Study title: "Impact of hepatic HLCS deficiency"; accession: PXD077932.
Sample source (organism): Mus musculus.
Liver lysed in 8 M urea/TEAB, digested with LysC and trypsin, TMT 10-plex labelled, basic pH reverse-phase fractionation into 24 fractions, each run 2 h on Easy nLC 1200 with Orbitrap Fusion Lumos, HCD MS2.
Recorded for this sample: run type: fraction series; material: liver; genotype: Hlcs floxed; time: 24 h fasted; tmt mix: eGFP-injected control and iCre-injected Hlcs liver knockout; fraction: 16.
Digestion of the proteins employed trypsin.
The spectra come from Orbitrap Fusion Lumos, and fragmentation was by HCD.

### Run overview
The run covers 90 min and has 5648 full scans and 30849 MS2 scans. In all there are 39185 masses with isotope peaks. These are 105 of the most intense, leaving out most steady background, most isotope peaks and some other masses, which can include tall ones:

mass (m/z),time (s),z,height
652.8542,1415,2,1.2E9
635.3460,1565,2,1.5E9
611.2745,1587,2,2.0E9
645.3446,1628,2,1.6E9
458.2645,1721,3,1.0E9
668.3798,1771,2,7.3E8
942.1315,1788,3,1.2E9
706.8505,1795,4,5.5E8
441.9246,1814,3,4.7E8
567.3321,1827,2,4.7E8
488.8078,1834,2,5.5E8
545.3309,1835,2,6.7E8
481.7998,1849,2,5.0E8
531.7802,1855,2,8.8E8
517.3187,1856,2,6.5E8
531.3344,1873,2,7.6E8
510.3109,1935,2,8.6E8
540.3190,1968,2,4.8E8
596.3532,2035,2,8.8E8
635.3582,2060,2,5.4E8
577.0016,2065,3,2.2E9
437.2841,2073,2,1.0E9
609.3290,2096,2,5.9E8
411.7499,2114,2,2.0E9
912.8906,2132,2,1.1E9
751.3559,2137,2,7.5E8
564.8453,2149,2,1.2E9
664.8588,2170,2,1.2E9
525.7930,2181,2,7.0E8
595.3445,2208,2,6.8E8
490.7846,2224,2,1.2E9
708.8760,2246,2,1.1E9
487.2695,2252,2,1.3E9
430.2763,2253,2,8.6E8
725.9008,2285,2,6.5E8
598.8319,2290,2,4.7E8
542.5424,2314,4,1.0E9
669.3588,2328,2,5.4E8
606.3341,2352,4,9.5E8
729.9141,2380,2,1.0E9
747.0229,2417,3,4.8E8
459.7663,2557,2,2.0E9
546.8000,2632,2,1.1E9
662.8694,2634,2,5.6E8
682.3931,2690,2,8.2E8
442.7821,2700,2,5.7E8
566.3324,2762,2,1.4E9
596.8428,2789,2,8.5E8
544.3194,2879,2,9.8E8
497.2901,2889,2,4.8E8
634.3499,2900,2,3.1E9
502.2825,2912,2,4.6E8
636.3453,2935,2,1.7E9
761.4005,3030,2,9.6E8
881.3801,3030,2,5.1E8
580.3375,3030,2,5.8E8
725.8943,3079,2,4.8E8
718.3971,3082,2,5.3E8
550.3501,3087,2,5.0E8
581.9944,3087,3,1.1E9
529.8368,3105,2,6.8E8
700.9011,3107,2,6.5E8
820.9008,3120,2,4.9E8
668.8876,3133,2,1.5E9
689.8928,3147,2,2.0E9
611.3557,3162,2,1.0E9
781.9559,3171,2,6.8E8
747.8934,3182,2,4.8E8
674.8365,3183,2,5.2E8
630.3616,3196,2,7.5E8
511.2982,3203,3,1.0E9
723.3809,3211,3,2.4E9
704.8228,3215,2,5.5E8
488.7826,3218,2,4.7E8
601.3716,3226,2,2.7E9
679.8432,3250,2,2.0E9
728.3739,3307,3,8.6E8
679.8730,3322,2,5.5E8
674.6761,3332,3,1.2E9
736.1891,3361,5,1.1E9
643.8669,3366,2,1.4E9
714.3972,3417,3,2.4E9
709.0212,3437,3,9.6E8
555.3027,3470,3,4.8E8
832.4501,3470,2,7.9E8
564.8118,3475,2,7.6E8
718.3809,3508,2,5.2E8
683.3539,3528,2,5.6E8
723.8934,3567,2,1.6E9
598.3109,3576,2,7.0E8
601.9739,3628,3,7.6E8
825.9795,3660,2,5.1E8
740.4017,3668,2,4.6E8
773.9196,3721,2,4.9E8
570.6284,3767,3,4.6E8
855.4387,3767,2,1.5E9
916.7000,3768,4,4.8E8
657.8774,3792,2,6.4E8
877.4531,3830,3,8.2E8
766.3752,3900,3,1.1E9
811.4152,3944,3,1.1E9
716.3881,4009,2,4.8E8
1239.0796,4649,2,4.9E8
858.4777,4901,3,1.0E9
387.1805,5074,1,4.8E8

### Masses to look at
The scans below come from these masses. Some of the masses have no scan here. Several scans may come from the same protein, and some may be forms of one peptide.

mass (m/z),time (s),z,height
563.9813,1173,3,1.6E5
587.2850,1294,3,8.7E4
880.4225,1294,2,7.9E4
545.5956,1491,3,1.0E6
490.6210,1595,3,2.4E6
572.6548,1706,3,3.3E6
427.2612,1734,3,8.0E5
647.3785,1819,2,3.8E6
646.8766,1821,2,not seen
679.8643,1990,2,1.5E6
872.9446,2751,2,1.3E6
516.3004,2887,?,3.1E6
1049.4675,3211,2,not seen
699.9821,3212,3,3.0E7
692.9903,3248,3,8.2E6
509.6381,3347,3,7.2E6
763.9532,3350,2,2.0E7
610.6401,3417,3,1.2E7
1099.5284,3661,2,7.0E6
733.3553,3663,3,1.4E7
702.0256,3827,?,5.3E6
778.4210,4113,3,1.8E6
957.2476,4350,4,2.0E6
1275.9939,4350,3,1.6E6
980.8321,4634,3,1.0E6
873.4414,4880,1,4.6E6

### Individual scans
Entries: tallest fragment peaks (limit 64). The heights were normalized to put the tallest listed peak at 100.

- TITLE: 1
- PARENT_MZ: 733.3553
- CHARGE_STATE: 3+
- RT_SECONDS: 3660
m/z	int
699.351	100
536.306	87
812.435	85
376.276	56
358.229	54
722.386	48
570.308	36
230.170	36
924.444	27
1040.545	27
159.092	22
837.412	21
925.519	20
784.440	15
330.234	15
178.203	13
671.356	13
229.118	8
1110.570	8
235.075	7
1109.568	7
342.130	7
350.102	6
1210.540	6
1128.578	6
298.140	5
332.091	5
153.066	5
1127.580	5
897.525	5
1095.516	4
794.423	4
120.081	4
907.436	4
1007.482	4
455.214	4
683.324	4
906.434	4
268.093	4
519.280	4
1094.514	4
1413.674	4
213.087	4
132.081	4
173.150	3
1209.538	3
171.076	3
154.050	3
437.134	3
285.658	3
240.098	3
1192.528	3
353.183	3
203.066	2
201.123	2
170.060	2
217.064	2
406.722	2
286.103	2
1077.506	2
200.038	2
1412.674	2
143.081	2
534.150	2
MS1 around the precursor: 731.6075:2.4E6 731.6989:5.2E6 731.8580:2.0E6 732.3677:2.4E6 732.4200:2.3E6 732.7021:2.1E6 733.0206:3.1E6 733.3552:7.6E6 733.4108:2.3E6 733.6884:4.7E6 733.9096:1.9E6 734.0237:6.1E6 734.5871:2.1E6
Proposed peptide: (+229.16)-QPDELLDSM(+15.99)SDWC(+57.02)K(+229.16)
Estimated confidence: 0.99
Protein: Oligoribonuclease, mitochondrial (Rexo2, Q9D8S4)
Fragment annotation: 159.092: imm W; 201.123: LD-CO internal; 203.066: DS internal; 213.087: PD internal; 217.064: SM(+15.99)-H2O internal; 229.118: LD internal; 230.170: whole tag; 235.075: SM(+15.99) internal; 330.234: a1; 332.091: DSM(+15.99)-H2O internal; 342.130: PDE internal; 350.102: DSM(+15.99) internal; 353.183: y3-NH3(2+); 358.229: b1; 376.276: y1; 437.134: DSM(+15.99)S internal; 455.214: PDEL internal; 519.280: y2-NH3; 536.306: y2; 570.308: b3; 671.356: a4; 683.324: PDELLD internal; 699.351: b4; 722.386: y3; 784.440: a5; 794.423: b5-H2O; 812.435: b5; 837.412: y4; 897.525: a6; 906.434: y5-H2O; 907.436: y5-H2O iso1; 924.444: y5; 925.519: b6; 1007.482: y6-CH4SO; 1040.545: b7; 1094.514: y7-CH4SO; 1095.516: y7-CH4SO iso1; 1109.568: b8-H2O; 1110.570: b8-H2O iso1; 1127.580: b8; 1128.578: b8 iso1; 1209.538: y8-CH4SO; 1412.674: b11-CH4SO; 1413.674: b11-CH4SO iso1

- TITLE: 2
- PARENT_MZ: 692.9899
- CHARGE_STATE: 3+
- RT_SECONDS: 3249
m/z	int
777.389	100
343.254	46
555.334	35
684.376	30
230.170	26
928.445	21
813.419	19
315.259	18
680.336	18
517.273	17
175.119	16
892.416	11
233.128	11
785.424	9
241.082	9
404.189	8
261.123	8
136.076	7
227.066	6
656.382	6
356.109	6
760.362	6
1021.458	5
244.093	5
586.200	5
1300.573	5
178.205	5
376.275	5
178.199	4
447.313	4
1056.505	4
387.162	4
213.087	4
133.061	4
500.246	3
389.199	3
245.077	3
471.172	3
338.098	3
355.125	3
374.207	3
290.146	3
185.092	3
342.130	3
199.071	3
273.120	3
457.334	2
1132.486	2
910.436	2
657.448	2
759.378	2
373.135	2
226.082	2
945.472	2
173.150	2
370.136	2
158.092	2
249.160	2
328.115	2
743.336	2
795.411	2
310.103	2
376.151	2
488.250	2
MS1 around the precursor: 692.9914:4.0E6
Proposed peptide: (+229.16)-IPDEEDQEDPYLNDR
Estimated confidence: 0.99
Protein: Fibulin-1 (Fbln1, Q08879)
Fragment annotation: 136.076: imm Y; 158.092: y1-NH3; 175.119: y1; 185.092: PD-CO internal; 213.087: PD internal; 227.066: DE-H2O internal; 230.170: whole tag; 233.128: PY-CO internal; 244.093: DQ internal; 245.077: DE internal; 261.123: PY internal; 273.120: y2-NH3; 290.146: y2; 315.259: a1; 342.130: PDE internal; 343.254: b1; 355.125: EDQ-H2O internal; 373.135: EDQ internal; 374.207: PYL internal; 376.151: DPY internal; 387.162: y3-NH3; 389.199: y6(2+); 404.189: y3; 471.172: PDEE internal; 488.250: PYLN internal; 500.246: y4-NH3; 517.273: y4; 555.334: b3; 586.200: PDEED internal; 656.382: a4; 680.336: y5; 684.376: b4; 759.378: y6-H2O; 760.362: y6-NH3; 777.389: y6; 785.424: a5; 795.411: b5-H2O; 813.419: b5; 892.416: y7; 910.436: b6-H2O; 928.445: b6; 1021.458: y8; 1056.505: b7; 1132.486: y9-NH3; 1300.573: b9

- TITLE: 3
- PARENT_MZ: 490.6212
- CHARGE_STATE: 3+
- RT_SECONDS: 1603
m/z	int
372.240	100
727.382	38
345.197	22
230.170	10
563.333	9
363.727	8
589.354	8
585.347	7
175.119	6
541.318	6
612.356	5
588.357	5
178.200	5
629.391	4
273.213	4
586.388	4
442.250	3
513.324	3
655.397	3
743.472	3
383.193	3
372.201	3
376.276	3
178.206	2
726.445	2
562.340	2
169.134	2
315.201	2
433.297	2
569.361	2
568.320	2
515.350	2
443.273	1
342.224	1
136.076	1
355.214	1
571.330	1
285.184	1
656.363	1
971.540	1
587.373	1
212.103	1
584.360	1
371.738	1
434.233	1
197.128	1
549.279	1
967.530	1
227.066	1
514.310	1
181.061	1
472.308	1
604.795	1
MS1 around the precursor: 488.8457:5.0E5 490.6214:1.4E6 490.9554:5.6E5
Proposed peptide: (+229.16)-DPVADPNK(+229.16)R
Estimated confidence: 0.99
Protein: Nicotinamide phosphoribosyltransferase (Nampt, Q99KQ4)
Fragment annotation: 169.134: PV-CO internal; 175.119: y1; 197.128: PV internal; 212.103: PN internal; 230.170: whole tag; 315.201: y3-NH3(2+); 345.197: b1; 363.727: y4-NH3(2+); 372.240: y4(2+); 383.193: PVAD internal; 442.250: b2; 472.308: NK(+229.16) internal; 513.324: a3; 515.350: y2-NH3; 541.318: b3; 563.333: y8(2+); 569.361: PNK(+229.16) internal; 584.360: a4; 612.356: b4; 629.391: y3-NH3; 726.445: y4-NH3; 727.382: b5; 743.472: y4

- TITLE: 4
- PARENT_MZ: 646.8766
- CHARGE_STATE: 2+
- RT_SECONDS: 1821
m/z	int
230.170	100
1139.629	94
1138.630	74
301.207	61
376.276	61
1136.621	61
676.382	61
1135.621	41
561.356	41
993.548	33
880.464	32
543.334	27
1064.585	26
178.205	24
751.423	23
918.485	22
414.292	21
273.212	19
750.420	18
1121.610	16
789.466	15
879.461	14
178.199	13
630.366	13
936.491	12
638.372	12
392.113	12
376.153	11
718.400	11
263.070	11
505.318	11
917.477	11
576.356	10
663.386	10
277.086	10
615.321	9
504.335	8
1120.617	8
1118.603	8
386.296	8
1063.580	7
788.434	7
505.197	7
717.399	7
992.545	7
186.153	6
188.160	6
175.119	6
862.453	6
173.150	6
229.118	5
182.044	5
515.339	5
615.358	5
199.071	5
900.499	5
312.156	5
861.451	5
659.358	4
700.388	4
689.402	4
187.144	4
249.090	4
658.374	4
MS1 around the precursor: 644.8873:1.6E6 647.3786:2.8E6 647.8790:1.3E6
Proposed peptide: (+229.16)-AIESSAEK(+229.16)
Estimated confidence: 0.99
Protein: Forkhead box protein O1 (Foxo1, Q9R1E0)
Fragment annotation: 230.170: whole tag; 273.212: a1; 301.207: b1; 376.276: y1; 386.296: a2; 414.292: b2; 505.318: y2; 515.339: a3; 543.334: b3; 576.356: y3; 630.366: b4; 663.386: y4; 689.402: a5; 717.399: b5; 750.420: y5; 788.434: b6; 861.451: y6-H2O; 879.461: y6; 917.477: b7; 992.545: y7

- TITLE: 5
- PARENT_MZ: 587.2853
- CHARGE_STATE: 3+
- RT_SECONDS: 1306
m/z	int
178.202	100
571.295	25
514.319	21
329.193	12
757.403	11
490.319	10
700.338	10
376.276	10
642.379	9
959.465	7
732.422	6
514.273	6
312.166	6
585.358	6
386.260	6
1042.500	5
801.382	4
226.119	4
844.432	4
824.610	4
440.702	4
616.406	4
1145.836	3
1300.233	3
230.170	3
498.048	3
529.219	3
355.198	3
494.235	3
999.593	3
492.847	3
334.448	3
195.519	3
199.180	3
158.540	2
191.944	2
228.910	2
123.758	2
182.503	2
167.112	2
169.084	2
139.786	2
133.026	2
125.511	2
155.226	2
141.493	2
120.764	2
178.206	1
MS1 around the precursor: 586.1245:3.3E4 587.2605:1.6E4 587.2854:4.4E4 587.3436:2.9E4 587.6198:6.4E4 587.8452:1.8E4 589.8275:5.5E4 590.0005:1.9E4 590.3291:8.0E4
Proposed peptide: (+229.16)-GVQAGN(+0.98)SDTEGGQPGR
Estimated confidence: 0.99
Protein: Apoptotic chromatin condensation inducer in the nucleus (Acin1, Q9JIX8)
Fragment annotation: 230.170: whole tag; 312.166: y3-NH3; 329.193: y3; 386.260: b2; 514.273: y5; 514.319: b3; 571.295: y6; 585.358: b4; 642.379: b5; 700.338: y7; 757.403: b6; 801.382: y8; 844.432: b7; 959.465: b8; 1042.500: b9-H2O

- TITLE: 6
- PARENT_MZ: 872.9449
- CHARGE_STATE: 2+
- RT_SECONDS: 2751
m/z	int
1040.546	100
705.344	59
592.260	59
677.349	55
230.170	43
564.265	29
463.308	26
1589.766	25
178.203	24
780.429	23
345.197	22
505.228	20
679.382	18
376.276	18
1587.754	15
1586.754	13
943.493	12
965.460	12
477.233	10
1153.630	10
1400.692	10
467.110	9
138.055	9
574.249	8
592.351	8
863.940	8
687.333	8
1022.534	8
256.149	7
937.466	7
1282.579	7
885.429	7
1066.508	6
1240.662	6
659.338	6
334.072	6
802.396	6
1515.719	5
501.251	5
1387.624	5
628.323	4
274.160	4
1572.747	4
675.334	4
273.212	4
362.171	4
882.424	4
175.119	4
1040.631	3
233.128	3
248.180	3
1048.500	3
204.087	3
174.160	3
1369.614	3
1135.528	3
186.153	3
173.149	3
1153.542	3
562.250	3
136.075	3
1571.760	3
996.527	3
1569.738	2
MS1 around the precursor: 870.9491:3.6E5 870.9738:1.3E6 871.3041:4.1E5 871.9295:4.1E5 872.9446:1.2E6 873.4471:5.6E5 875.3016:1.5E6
Proposed peptide: (+229.16)-DC(+57.02)SLPYTSESK(+229.16)
Estimated confidence: 0.99
Protein: Fibulin-1 (Fbln1, Q08879)
Fragment annotation: 136.075: imm Y; 230.170: whole tag; 345.197: b1; 362.171: PYT internal; 376.276: y1; 463.308: y2; 477.233: a2; 505.228: b2; 564.265: a3; 574.249: b3-H2O; 592.260: b3; 592.351: y3; 677.349: a4; 679.382: y4; 687.333: b4-H2O; 705.344: b4; 780.429: y5; 802.396: b5; 863.940: prec-H2O(2+); 937.466: a6; 943.493: y6; 965.460: b6; 1022.534: y7-H2O; 1040.546: y7; 1048.500: b7-H2O; 1066.508: b7; 1135.528: b8-H2O; 1153.542: b8; 1153.630: y8; 1240.662: y9; 1282.579: b9; 1369.614: b10; 1400.692: y10

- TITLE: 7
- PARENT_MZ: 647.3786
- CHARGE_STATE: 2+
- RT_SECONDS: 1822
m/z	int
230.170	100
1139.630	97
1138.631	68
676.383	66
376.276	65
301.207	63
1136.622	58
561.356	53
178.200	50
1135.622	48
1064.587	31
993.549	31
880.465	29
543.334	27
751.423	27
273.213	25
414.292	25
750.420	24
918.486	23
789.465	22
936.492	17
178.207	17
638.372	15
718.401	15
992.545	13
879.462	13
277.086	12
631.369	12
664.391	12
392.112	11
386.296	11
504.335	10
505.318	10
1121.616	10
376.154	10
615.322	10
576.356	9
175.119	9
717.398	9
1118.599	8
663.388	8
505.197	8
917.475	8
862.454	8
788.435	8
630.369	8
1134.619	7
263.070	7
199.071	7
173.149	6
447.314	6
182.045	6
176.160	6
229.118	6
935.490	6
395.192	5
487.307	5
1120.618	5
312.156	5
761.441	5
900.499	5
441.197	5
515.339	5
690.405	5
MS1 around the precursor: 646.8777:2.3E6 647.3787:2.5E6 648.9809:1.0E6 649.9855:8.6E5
Proposed peptide: (+229.16)-AIESSAEK(+229.16) via the M+1 peak
Estimated confidence: 0.99
Protein: Forkhead box protein O1 (Foxo1, Q9R1E0)
Fragment annotation: 230.170: whole tag; 273.213: a1; 301.207: b1; 376.276: y1; 386.296: a2; 414.292: b2; 487.307: y2-H2O; 505.318: y2; 515.339: a3; 543.334: b3; 576.356: y3; 630.369: b4; 631.369: b4 iso1; 663.388: y4; 664.391: y4 iso1; 717.398: b5; 718.401: b5 iso1; 750.420: y5; 751.423: y5 iso1; 788.435: b6; 879.462: y6; 880.465: y6 iso1; 917.475: b7; 918.486: b7 iso1; 992.545: y7; 993.549: y7 iso1

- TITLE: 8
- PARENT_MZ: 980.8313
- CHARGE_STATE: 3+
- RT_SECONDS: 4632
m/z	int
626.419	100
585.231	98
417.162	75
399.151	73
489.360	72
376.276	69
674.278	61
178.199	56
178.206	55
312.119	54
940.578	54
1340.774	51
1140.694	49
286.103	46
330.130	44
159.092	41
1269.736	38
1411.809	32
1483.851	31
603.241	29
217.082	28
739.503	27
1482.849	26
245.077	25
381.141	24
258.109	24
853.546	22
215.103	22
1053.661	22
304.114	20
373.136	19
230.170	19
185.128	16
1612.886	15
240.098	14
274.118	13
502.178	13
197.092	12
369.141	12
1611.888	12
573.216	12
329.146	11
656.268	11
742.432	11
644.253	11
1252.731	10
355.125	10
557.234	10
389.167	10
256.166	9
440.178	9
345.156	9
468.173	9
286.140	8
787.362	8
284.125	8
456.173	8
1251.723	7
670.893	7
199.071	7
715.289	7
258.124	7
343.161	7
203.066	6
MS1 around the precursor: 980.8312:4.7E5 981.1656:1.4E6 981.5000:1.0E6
Proposed peptide: (+42.01)-ATDSWALAVDEQEAAAESLSNLHLK(+229.16)
Estimated confidence: 0.99
Protein: RNA helicase (Ddx19b, Q8R3C7)
Fragment annotation: 159.092: imm W; 185.128: AL internal; 197.092: b2-H2O; 199.071: TD-H2O internal; 203.066: DS internal; 215.103: b2; 217.082: TD internal; 230.170: whole tag; 240.098: EQ-H2O internal; 245.077: DE internal; 256.166: ALA internal; 258.109: EQ internal; 258.124: WA internal; 274.118: SW internal; 286.103: TDS-H2O internal; 286.140: AVD internal; 304.114: TDS internal; 312.119: b3-H2O; 329.146: QEA internal; 330.130: b3; 343.161: EAAA internal; 345.156: SWA internal; 355.125: DEQ-H2O internal; 373.136: DEQ internal; 376.276: y1; 389.167: a4; 399.151: b4-H2O; 417.162: b4; 489.360: y2; 502.178: DEQE internal; 585.231: b5-H2O; 603.241: b5; 626.419: y3; 656.268: b6-H2O; 670.893: y10(2+); 674.278: b6; 739.503: y4; 787.362: b7; 853.546: y5; 940.578: y6; 1053.661: y7; 1140.694: y8; 1251.723: y9-H2O; 1252.731: y9-H2O iso1; 1269.736: y9; 1340.774: y10; 1411.809: y11; 1482.849: y12; 1483.851: y12 iso1; 1611.888: y13; 1612.886: y13 iso1

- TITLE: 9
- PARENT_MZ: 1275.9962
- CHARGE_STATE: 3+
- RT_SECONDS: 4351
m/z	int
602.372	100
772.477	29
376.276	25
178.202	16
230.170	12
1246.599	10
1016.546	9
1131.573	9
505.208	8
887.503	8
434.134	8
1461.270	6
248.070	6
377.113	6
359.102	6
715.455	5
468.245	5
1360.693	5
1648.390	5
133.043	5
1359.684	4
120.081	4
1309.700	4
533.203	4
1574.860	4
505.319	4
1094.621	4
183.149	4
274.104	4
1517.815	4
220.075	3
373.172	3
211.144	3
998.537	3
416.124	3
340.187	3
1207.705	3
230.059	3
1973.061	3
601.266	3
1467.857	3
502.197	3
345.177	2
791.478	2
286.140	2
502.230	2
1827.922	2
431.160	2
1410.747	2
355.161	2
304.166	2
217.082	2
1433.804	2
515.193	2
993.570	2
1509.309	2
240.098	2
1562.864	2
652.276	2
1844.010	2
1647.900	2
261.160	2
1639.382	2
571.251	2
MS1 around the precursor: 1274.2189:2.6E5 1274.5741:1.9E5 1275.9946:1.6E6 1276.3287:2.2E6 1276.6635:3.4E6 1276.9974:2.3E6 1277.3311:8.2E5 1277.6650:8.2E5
Proposed peptide: C(+57.02)SEGVFLLTTTPRPVIVEPLEQLDDEDGLPEK(+229.16)
Estimated confidence: 0.90
Protein: Splicing factor, proline- and glutamine-rich (Sfpq, Q8VIJ6)
Fragment annotation: 120.081: imm F; 133.043: a1; 183.149: PL-CO internal; 211.144: PL internal; 217.082: SE internal; 220.075: a2; 230.059: b2-H2O; 230.170: whole tag; 248.070: b2; 261.160: FL internal; 274.104: SEG internal; 286.140: EGV internal; 304.166: GVF internal; 340.187: EPL internal; 359.102: b3-H2O; 373.172: SEGV internal; 376.276: y1; 377.113: b3; 416.124: b4-H2O; 434.134: b4; 468.245: PLEQ internal; 505.208: a5; 505.319: y2; 515.193: b5-H2O; 533.203: b5; 602.372: y3; 715.455: y4; 772.477: y5; 887.503: y6; 998.537: y7-H2O; 1016.546: y7; 1131.573: y8; 1246.599: y9; 1359.684: y10; 1360.693: y10 iso1

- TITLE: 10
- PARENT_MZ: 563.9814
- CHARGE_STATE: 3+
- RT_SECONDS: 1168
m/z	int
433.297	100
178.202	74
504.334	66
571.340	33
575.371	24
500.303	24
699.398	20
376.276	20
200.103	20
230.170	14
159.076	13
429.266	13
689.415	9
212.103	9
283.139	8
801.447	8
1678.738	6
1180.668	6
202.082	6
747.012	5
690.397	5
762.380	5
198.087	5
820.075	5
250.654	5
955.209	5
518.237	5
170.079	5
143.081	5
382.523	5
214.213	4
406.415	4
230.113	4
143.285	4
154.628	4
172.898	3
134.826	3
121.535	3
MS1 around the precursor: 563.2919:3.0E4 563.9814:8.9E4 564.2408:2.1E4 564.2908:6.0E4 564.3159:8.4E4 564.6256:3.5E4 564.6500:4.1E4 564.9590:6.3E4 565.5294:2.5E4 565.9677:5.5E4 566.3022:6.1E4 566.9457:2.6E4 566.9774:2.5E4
Proposed peptide: (+229.16)-QAAAQTNSNAAGK(+229.16)
Estimated confidence: 0.99
Protein: SERPINE1 mRNA-binding protein 1 (Serbp1, Q9CY58)
Fragment annotation: 143.081: AA internal; 200.103: AQ internal; 202.082: NS internal; 212.103: QT-H2O internal; 230.113: QT internal; 230.170: whole tag; 376.276: y1; 429.266: b2; 433.297: y2; 500.303: b3; 504.334: y3; 571.340: b4; 575.371: y4; 689.415: y5; 699.398: b5

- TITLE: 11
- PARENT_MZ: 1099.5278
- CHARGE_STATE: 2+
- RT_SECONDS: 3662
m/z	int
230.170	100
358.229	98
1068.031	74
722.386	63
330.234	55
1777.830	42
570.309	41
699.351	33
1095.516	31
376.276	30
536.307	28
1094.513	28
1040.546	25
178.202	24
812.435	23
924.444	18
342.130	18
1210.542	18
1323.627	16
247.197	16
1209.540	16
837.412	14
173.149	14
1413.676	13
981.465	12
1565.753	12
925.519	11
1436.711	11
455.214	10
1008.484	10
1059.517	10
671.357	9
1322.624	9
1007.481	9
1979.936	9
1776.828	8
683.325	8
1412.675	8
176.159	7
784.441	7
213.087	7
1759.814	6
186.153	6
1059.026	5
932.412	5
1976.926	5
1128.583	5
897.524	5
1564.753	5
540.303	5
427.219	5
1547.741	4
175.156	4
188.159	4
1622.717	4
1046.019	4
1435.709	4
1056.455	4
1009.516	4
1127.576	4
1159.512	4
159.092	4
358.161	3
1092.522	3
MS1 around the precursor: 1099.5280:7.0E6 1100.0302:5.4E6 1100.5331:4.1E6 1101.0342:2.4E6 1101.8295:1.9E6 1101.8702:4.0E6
The same neutral mass as scan 1, at another charge and at about the same time. Shared peaks include that scan's b6, b7, b8, y1, y2, y3, y4 and y5.
Proposed peptide: (+229.16)-QPDELLDSM(+15.99)SDWC(+57.02)K(+229.16)
Estimated confidence: 0.99
Protein: Oligoribonuclease, mitochondrial (Rexo2, Q9D8S4)
Fragment annotation: 159.092: imm W; 213.087: PD internal; 230.170: whole tag; 330.234: a1; 342.130: PDE internal; 358.161: DEL internal; 358.229: b1; 376.276: y1; 455.214: PDEL internal; 536.307: y2; 570.309: b3; 671.357: a4; 683.325: PDELLD internal; 699.351: b4; 722.386: y3; 784.441: a5; 812.435: b5; 837.412: y4; 897.524: a6; 924.444: y5; 925.519: b6; 1007.481: y6-CH4SO; 1008.484: y6-CH4SO iso1; 1040.546: b7; 1094.513: y7-CH4SO; 1095.516: y7-CH4SO iso1; 1127.576: b8; 1128.583: b8 iso1; 1209.540: y8-CH4SO; 1210.542: y8-CH4SO iso1; 1322.624: y9-CH4SO; 1412.675: b11-CH4SO; 1435.709: y10-CH4SO; 1564.753: y11-CH4SO; 1776.828: y13-CH4SO

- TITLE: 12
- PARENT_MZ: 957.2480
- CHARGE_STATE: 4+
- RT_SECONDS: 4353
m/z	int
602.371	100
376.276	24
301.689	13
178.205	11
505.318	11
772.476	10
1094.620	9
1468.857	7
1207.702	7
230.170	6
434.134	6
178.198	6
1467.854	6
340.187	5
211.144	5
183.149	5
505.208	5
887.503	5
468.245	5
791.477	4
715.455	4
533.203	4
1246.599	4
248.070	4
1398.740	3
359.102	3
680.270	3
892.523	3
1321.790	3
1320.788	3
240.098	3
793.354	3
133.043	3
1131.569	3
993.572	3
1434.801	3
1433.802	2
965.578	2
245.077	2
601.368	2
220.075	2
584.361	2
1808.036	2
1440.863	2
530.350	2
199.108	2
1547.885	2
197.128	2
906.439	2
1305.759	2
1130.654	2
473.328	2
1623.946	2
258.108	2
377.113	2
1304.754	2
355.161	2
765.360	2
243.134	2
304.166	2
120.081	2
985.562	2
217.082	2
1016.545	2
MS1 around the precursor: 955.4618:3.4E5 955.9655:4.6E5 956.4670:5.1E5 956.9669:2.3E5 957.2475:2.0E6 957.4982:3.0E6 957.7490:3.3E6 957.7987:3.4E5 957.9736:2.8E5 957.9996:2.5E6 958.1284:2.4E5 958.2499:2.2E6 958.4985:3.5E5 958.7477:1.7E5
The same neutral mass as scan 9, in a different charge state and at about the same time. The peaks in common include that scan's y2, y3, y4, y5, y6, y7, y8 and y9.
Proposed peptide: C(+57.02)SEGVFLLTTTPRPVIVEPLEQLDDEDGLPEK(+229.16)
Estimated confidence: 0.99
Protein: Splicing factor, proline- and glutamine-rich (Sfpq, Q8VIJ6)
Fragment annotation: 120.081: imm F; 133.043: a1; 183.149: PL-CO internal; 197.128: PV internal; 199.108: TP internal; 211.144: PL internal; 217.082: SE internal; 220.075: a2; 230.170: whole tag; 240.098: EQ-H2O internal; 243.134: LE internal; 245.077: DE internal; 248.070: b2; 258.108: EQ internal; 301.689: y3(2+); 304.166: GVF internal; 340.187: EPL internal; 359.102: b3-H2O; 376.276: y1; 377.113: b3; 434.134: b4; 468.245: PLEQ internal; 505.208: a5; 505.318: y2; 533.203: b5; 584.361: y3-H2O; 602.371: y3; 680.270: b6; 715.455: y4; 765.360: a7; 772.476: y5; 793.354: b7; 887.503: y6; 906.439: b8; 1016.545: y7; 1131.569: y8; 1246.599: y9

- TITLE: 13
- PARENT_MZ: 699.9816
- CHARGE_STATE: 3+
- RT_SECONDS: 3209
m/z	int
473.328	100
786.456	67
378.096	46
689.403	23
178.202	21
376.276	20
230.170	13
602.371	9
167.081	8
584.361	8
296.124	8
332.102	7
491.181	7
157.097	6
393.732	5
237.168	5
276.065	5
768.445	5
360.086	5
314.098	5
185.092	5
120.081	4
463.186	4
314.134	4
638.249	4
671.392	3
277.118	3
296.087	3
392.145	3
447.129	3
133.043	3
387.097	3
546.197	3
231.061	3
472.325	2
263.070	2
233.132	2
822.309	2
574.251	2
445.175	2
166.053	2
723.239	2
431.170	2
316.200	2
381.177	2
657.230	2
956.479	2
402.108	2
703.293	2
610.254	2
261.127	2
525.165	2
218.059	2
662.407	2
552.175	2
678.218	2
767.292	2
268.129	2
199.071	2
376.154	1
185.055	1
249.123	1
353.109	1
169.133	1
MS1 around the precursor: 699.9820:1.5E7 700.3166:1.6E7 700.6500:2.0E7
Proposed peptide: DDM(+15.99)IFEDC(+57.02)GNVPSEPK(+229.16)
Estimated confidence: 0.99
Protein: Sodium/potassium-transporting ATPase subunit beta-1 (Atp1b1, P14094)
Fragment annotation: 120.081: imm F; 133.043: imm C(cam); 157.097: PS-CO internal; 167.081: PS-H2O internal; 185.092: PS internal; 218.059: C(+57.02)G internal; 230.170: whole tag; 231.061: b2; 233.132: M(+15.99)I-CO internal; 237.168: y2(2+); 249.123: FE-CO internal; 261.127: M(+15.99)I internal; 263.070: DM(+15.99) internal; 276.065: DC(+57.02) internal; 277.118: FE internal; 296.124: PSE-H2O internal; 314.098: b3-CH4SO; 314.134: PSE internal; 332.102: C(+57.02)GN internal; 360.086: b3-H2O; 376.154: DM(+15.99)I internal; 376.276: y1; 378.096: b3; 392.145: FED internal; 393.732: y5(2+); 431.170: C(+57.02)GNV internal; 447.129: DC(+57.02)GN internal; 463.186: a4; 473.328: y2; 491.181: b4; 552.175: FEDC(+57.02) internal; 574.251: b5-CH4SO; 584.361: y3-H2O; 602.371: y3; 610.254: a5; 638.249: b5; 671.392: y4-H2O; 689.403: y4; 703.293: b6-CH4SO; 767.292: b6; 768.445: y5-H2O; 786.456: y5

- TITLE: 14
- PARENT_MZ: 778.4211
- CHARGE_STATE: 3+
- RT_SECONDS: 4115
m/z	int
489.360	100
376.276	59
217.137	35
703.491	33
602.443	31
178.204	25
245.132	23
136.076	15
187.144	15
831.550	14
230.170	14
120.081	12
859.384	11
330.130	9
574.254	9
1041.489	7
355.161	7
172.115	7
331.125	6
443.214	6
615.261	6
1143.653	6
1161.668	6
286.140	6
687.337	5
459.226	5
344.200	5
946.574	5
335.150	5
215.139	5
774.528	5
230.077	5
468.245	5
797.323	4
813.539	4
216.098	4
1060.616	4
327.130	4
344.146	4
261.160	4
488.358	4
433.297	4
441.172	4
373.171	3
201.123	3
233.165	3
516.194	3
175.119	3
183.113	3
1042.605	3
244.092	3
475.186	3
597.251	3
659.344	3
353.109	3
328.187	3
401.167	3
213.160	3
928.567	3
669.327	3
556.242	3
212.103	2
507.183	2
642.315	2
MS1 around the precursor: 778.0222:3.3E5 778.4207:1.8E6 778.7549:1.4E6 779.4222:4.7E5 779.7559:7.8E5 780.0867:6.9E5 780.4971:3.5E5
Proposed peptide: MLVDDIGDVTITNDGATILK(+229.16)
Estimated confidence: 0.99
Protein: T-complex protein 1 subunit alpha (Tcp1, P11983)
Fragment annotation: 183.113: VT-H2O internal; 187.144: TI-CO internal; 201.123: VT internal; 213.160: LV internal; 215.139: TI internal; 216.098: TN internal; 217.137: a2; 230.077: ND internal; 230.170: whole tag; 244.092: DGA internal; 245.132: b2; 286.140: DIG internal; 328.187: LVD internal; 330.130: VDD internal; 331.125: TND internal; 344.146: DDI internal; 344.200: b3; 373.171: GDVT internal; 376.276: y1; 401.167: DDIG internal; 443.214: LVDD internal; 459.226: b4; 489.360: y2; 556.242: b5-H2O; 574.254: b5; 602.443: y3; 659.344: a6; 669.327: b6-H2O; 687.337: b6; 703.491: y4; 774.528: y5; 813.539: y6-H2O; 831.550: y6; 859.384: b8; 928.567: y7-H2O; 946.574: y7; 1041.489: b10-H2O; 1042.605: y8-H2O; 1060.616: y8; 1143.653: y9-H2O; 1161.668: y9

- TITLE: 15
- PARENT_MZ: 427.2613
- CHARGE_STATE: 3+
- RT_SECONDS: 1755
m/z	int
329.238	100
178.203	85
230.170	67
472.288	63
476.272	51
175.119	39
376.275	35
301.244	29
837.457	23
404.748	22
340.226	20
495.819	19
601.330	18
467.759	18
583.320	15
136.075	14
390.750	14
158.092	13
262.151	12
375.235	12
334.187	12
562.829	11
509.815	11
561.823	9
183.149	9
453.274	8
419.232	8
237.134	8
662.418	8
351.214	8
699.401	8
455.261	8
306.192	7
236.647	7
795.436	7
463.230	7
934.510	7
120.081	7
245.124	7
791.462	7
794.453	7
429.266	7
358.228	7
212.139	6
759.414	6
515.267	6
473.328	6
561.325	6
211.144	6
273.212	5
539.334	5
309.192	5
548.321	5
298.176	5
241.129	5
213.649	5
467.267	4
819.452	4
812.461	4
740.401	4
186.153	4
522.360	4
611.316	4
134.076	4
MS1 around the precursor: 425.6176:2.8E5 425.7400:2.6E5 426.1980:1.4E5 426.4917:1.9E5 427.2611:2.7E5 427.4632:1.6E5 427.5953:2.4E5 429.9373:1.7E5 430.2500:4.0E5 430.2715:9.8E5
Proposed peptide: (+229.16)-VPPREPLSR
Estimated confidence: 0.99
Protein: ERBB receptor feedback inhibitor 1 (Errfi1, Q99JZ7)
Fragment annotation: 158.092: y1-NH3; 175.119: y1; 183.149: PL-CO internal; 211.144: PL internal; 230.170: whole tag; 236.647: y4(2+); 245.124: y2-NH3; 262.151: y2; 298.176: PLS internal; 301.244: a1; 329.238: b1; 340.226: b4(2+); 351.214: PPR internal; 375.235: y3; 404.748: b5(2+); 419.232: y7-NH3(2+); 453.274: b6(2+); 455.261: y4-NH3; 467.267: y8-H2O(2+); 467.759: y8-NH3(2+); 472.288: y4; 476.272: y8(2+); 509.815: b7(2+); 583.320: y5-H2O; 601.330: y5; 662.418: b4-NH3; 740.401: y6-NH3; 791.462: b5-NH3; 837.457: y7-NH3; 934.510: y8-NH3

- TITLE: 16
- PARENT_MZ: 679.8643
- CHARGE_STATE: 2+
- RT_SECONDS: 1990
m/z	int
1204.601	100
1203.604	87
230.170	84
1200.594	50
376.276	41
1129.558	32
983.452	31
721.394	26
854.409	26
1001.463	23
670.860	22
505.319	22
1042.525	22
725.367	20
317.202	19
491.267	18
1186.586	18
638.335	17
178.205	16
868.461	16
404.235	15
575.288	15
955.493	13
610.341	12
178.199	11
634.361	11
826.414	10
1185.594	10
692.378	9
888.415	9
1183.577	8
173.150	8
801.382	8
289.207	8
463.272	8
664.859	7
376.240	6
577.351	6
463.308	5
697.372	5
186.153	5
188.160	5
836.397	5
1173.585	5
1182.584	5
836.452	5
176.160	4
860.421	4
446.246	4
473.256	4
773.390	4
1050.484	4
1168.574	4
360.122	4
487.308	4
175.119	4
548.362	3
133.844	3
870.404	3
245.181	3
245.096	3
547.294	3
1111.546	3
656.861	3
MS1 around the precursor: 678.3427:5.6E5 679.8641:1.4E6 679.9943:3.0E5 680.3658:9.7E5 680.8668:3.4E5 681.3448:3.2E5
Proposed peptide: (+229.16)-SSSFSEEK(+229.16)
Estimated confidence: 0.99
Protein: Apoptotic chromatin condensation inducer in the nucleus (Acin1, Q9JIX8)
Fragment annotation: 230.170: whole tag; 289.207: a1; 317.202: b1; 376.240: a2; 376.276: y1; 404.235: b2; 463.272: a3; 473.256: b3-H2O; 487.308: y2-H2O; 491.267: b3; 505.319: y2; 610.341: a4; 634.361: y3; 638.335: b4; 670.860: prec-H2O(2+); 697.372: a5; 721.394: y4; 725.367: b5; 826.414: a6; 836.397: b6-H2O; 854.409: b6; 868.461: y5; 955.493: y6; 983.452: b7; 1042.525: y7

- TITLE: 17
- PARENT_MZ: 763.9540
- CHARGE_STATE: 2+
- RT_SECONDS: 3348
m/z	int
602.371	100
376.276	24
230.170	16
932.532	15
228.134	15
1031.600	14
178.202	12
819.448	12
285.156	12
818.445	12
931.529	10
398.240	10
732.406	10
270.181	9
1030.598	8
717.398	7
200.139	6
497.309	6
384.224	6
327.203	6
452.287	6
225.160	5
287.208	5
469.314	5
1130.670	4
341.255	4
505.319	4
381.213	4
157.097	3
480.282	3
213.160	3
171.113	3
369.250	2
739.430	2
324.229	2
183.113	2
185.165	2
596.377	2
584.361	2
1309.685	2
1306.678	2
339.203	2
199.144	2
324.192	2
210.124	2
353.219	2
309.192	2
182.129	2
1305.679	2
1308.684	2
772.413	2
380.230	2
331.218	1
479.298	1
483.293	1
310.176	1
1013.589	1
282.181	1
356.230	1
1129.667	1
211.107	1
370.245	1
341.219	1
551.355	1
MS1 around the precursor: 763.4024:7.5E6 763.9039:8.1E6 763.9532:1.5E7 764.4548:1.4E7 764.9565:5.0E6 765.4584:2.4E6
Proposed peptide: LGVQVVITDPEK(+229.16)
Estimated confidence: 0.99
Protein: T-complex protein 1 subunit alpha (Tcp1, P11983)
Fragment annotation: 157.097: GV internal; 171.113: b2; 185.165: VI-CO internal; 199.144: VV internal; 200.139: VQ-CO internal; 213.160: VI internal; 228.134: VQ internal; 230.170: whole tag; 270.181: b3; 285.156: GVQ internal; 327.203: VQV internal; 370.245: a4; 376.276: y1; 380.230: b4-H2O; 381.213: b4-NH3; 384.224: GVQV internal; 398.240: b4; 469.314: a5; 479.298: b5-H2O; 480.282: b5-NH3; 497.309: b5; 505.319: y2; 584.361: y3-H2O; 596.377: b6; 602.371: y3; 717.398: y4; 818.445: y5; 819.448: y5 iso1; 931.529: y6; 1030.598: y7; 1129.667: y8

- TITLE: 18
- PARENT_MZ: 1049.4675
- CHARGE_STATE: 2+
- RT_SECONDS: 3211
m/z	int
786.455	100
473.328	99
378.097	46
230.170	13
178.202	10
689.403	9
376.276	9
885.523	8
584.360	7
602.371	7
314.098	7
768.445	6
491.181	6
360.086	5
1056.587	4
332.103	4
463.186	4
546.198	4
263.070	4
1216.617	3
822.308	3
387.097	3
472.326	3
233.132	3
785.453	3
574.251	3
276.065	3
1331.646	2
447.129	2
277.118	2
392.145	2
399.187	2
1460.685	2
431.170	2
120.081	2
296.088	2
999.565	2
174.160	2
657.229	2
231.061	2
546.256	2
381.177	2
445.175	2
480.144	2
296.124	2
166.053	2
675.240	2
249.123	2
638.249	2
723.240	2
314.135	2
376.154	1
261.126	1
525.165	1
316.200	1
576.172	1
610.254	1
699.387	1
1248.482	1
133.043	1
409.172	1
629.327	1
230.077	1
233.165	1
The same neutral mass as scan 13, at another charge and at about the same time. The peaks in common include scan 13's b3, b4, b5, y1, y2, y3, y4 and y5.
Proposed peptide: DDM(+15.99)IFEDC(+57.02)GNVPSEPK(+229.16)
Estimated confidence: 0.99
Protein: Sodium/potassium-transporting ATPase subunit beta-1 (Atp1b1, P14094)
Fragment annotation: 120.081: imm F; 133.043: imm C(cam); 230.170: whole tag; 231.061: b2; 233.132: M(+15.99)I-CO internal; 249.123: FE-CO internal; 261.126: M(+15.99)I internal; 263.070: DM(+15.99) internal; 276.065: DC(+57.02) internal; 277.118: FE internal; 296.124: PSE-H2O internal; 314.098: b3-CH4SO; 314.135: PSE internal; 332.103: C(+57.02)GN internal; 360.086: b3-H2O; 376.154: DM(+15.99)I internal; 376.276: y1; 378.097: b3; 392.145: FED internal; 431.170: C(+57.02)GNV internal; 447.129: DC(+57.02)GN internal; 463.186: a4; 473.328: y2; 491.181: b4; 574.251: b5-CH4SO; 584.360: y3-H2O; 602.371: y3; 610.254: a5; 638.249: b5; 689.403: y4; 768.445: y5-H2O; 786.455: y5; 885.523: y6; 999.565: y7; 1056.587: y8; 1216.617: y9; 1248.482: b11-CH4SO; 1331.646: y10; 1460.685: y11

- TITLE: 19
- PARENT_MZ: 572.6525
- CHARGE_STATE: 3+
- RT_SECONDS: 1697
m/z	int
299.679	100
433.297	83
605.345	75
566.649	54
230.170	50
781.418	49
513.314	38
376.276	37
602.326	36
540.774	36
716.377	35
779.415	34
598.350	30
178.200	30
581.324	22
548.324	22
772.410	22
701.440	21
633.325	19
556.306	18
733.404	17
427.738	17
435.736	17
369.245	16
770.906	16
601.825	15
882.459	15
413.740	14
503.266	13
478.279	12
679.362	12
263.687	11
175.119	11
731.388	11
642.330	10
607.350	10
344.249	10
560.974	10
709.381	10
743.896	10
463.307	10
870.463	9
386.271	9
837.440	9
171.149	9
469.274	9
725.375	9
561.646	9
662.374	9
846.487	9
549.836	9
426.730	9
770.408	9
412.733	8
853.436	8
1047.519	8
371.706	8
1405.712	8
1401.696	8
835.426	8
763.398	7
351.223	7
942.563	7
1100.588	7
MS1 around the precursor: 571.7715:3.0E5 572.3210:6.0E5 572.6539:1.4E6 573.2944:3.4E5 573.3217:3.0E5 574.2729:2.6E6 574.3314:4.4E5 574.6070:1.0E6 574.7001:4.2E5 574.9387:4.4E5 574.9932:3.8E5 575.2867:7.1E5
Proposed peptide: none found

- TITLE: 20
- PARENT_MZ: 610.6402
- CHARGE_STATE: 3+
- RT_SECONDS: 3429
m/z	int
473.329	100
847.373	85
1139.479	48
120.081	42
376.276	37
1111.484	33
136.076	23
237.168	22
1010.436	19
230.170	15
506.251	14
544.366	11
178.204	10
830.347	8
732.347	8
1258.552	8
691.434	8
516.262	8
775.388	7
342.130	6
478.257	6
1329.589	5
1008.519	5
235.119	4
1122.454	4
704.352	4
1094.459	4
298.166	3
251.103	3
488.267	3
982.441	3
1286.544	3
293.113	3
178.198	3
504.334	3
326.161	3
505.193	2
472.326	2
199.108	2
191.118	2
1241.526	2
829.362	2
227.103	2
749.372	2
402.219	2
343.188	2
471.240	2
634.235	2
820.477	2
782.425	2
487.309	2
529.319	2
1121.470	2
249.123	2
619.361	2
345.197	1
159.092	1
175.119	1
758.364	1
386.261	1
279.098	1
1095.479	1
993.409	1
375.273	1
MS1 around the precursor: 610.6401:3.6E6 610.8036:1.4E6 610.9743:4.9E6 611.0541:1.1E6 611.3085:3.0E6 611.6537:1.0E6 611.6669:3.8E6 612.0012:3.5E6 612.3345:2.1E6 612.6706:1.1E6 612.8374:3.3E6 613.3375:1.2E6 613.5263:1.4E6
Proposed peptide: RWYPEDYEFAPK(+229.16)
Estimated confidence: 0.99
Protein: Oligoribonuclease, mitochondrial (Rexo2, Q9D8S4)
Fragment annotation: 120.081: imm F; 136.076: imm Y; 159.092: imm W; 199.108: PE-CO internal; 227.103: PE internal; 230.170: whole tag; 237.168: y2(2+); 251.103: DY-CO internal; 279.098: DY internal; 293.113: YE internal; 326.161: b2-NH3; 342.130: PED internal; 343.188: b2; 376.276: y1; 473.329: y2; 478.257: a3; 505.193: YPED internal; 506.251: b3; 544.366: y3; 634.235: PEDYE internal; 691.434: y4; 704.352: a5; 732.347: b5; 820.477: y5; 829.362: b6-H2O; 830.347: b6-NH3; 847.373: b6; 982.441: a7; 993.409: b7-NH3; 1010.436: b7; 1111.484: a8; 1121.470: b8-H2O; 1122.454: b8-NH3; 1139.479: b8; 1258.552: a9; 1286.544: b9

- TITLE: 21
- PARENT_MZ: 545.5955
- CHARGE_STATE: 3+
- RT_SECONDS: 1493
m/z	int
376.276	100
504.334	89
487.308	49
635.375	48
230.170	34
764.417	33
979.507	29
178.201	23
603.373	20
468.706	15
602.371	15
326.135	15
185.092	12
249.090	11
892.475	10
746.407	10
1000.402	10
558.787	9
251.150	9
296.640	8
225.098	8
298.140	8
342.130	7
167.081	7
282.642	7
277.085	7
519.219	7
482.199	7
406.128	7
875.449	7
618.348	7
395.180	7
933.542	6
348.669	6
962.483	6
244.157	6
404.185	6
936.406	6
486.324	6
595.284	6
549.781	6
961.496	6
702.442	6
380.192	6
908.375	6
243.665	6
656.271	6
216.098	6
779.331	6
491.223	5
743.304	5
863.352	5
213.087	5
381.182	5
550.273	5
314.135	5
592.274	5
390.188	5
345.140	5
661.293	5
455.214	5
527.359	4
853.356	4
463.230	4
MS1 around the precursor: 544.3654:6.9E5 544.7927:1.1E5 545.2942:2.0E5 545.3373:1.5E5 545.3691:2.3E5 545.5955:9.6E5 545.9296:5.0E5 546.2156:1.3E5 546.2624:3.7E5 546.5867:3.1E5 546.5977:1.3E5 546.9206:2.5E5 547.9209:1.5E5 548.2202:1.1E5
Proposed peptide: M(+15.99)EELHSQEMQK(+229.16)
Estimated confidence: 0.99
Protein: Splicing factor, proline- and glutamine-rich (Sfpq, Q8VIJ6)
Fragment annotation: 213.087: b2-CH4SO; 216.098: SQ internal; 225.098: HS internal; 230.170: whole tag; 244.157: y2-NH3(2+); 249.090: a2; 251.150: LH internal; 277.085: b2; 342.130: b3-CH4SO; 345.140: SQE internal; 376.276: y1; 380.192: ELH internal; 406.128: b3; 455.214: b4-CH4SO; 482.199: HSQE internal; 486.324: y2-H2O; 487.308: y2-NH3; 504.334: y2; 549.781: y7-H2O(2+); 550.273: y7-NH3(2+); 558.787: y7(2+); 592.274: b5-CH4SO; 618.348: y3-NH3; 635.375: y3; 656.271: b5; 743.304: b6; 746.407: y4-H2O; 764.417: y4; 853.356: b7-H2O; 875.449: y5-NH3; 892.475: y5; 936.406: b8-CH4SO; 961.496: y6-H2O; 962.483: y6-NH3; 979.507: y6; 1000.402: b8

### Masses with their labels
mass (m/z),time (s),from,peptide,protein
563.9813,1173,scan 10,(+229.16)-QAAAQTNSNAAGK(+229.16),Serbp1
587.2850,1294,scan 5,(+229.16)-GVQAGN(+0.98)SDTEGGQPGR,Acin1
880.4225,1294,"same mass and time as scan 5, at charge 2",(+229.16)-GVQAGN(+0.98)SDTEGGQPGR,Acin1
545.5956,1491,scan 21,M(+15.99)EELHSQEMQK(+229.16),Sfpq
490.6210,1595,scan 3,(+229.16)-DPVADPNK(+229.16)R,Nampt
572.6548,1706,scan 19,unknown,-
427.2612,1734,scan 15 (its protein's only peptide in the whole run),(+229.16)-VPPREPLSR,Errfi1 (rests on one peptide)
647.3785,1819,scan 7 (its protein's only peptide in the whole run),(+229.16)-AIESSAEK(+229.16) via the M+1 peak,Foxo1 (rests on one peptide)
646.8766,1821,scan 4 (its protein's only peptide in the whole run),(+229.16)-AIESSAEK(+229.16),Foxo1 (rests on one peptide)
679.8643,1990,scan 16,(+229.16)-SSSFSEEK(+229.16),Acin1
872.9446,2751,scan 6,(+229.16)-DC(+57.02)SLPYTSESK(+229.16),Fbln1
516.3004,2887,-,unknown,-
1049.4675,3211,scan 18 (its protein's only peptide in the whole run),DDM(+15.99)IFEDC(+57.02)GNVPSEPK(+229.16),Atp1b1 (rests on one peptide)
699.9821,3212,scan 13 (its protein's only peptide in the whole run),DDM(+15.99)IFEDC(+57.02)GNVPSEPK(+229.16),Atp1b1 (rests on one peptide)
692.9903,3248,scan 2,(+229.16)-IPDEEDQEDPYLNDR,Fbln1
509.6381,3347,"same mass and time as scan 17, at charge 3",LGVQVVITDPEK(+229.16),Tcp1
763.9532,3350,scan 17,LGVQVVITDPEK(+229.16),Tcp1
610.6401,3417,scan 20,RWYPEDYEFAPK(+229.16),Rexo2
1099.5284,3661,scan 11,(+229.16)-QPDELLDSM(+15.99)SDWC(+57.02)K(+229.16),Rexo2
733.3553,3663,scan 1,(+229.16)-QPDELLDSM(+15.99)SDWC(+57.02)K(+229.16),Rexo2
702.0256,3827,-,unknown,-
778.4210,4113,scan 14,MLVDDIGDVTITNDGATILK(+229.16),Tcp1
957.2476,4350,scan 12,C(+57.02)SEGVFLLTTTPRPVIVEPLEQLDDEDGLPEK(+229.16),Sfpq
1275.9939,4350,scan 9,C(+57.02)SEGVFLLTTTPRPVIVEPLEQLDDEDGLPEK(+229.16),Sfpq
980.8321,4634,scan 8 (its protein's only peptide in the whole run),(+42.01)-ATDSWALAVDEQEAAAESLSNLHLK(+229.16),Ddx19b (rests on one peptide)
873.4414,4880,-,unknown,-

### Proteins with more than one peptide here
- Scans 1, 11 and 20: 2 peptides of Oligoribonuclease, mitochondrial (Rexo2, Q9D8S4). These scans cover residues 85-98 and 178-189 of its 237 residues.
- Scans 2 and 6: 2 peptides of Fibulin-1 (Fbln1, Q08879). These scans cover residues 49-59 and 167-181 of its 705 residues.
- Scans 5 and 16: 2 peptides of Apoptotic chromatin condensation inducer in the nucleus (Acin1, Q9JIX8). These scans cover residues 206-213 and 832-847 of its 1338 residues.
- Scans 9, 12 and 21: 2 peptides of Splicing factor, proline- and glutamine-rich (Sfpq, Q8VIJ6). These scans cover residues 423-454 and 541-551 of its 699 residues.
- Scans 14 and 17: 2 peptides of T-complex protein 1 subunit alpha (Tcp1, P11983). These scans cover residues 44-63 and 248-259 of its 556 residues.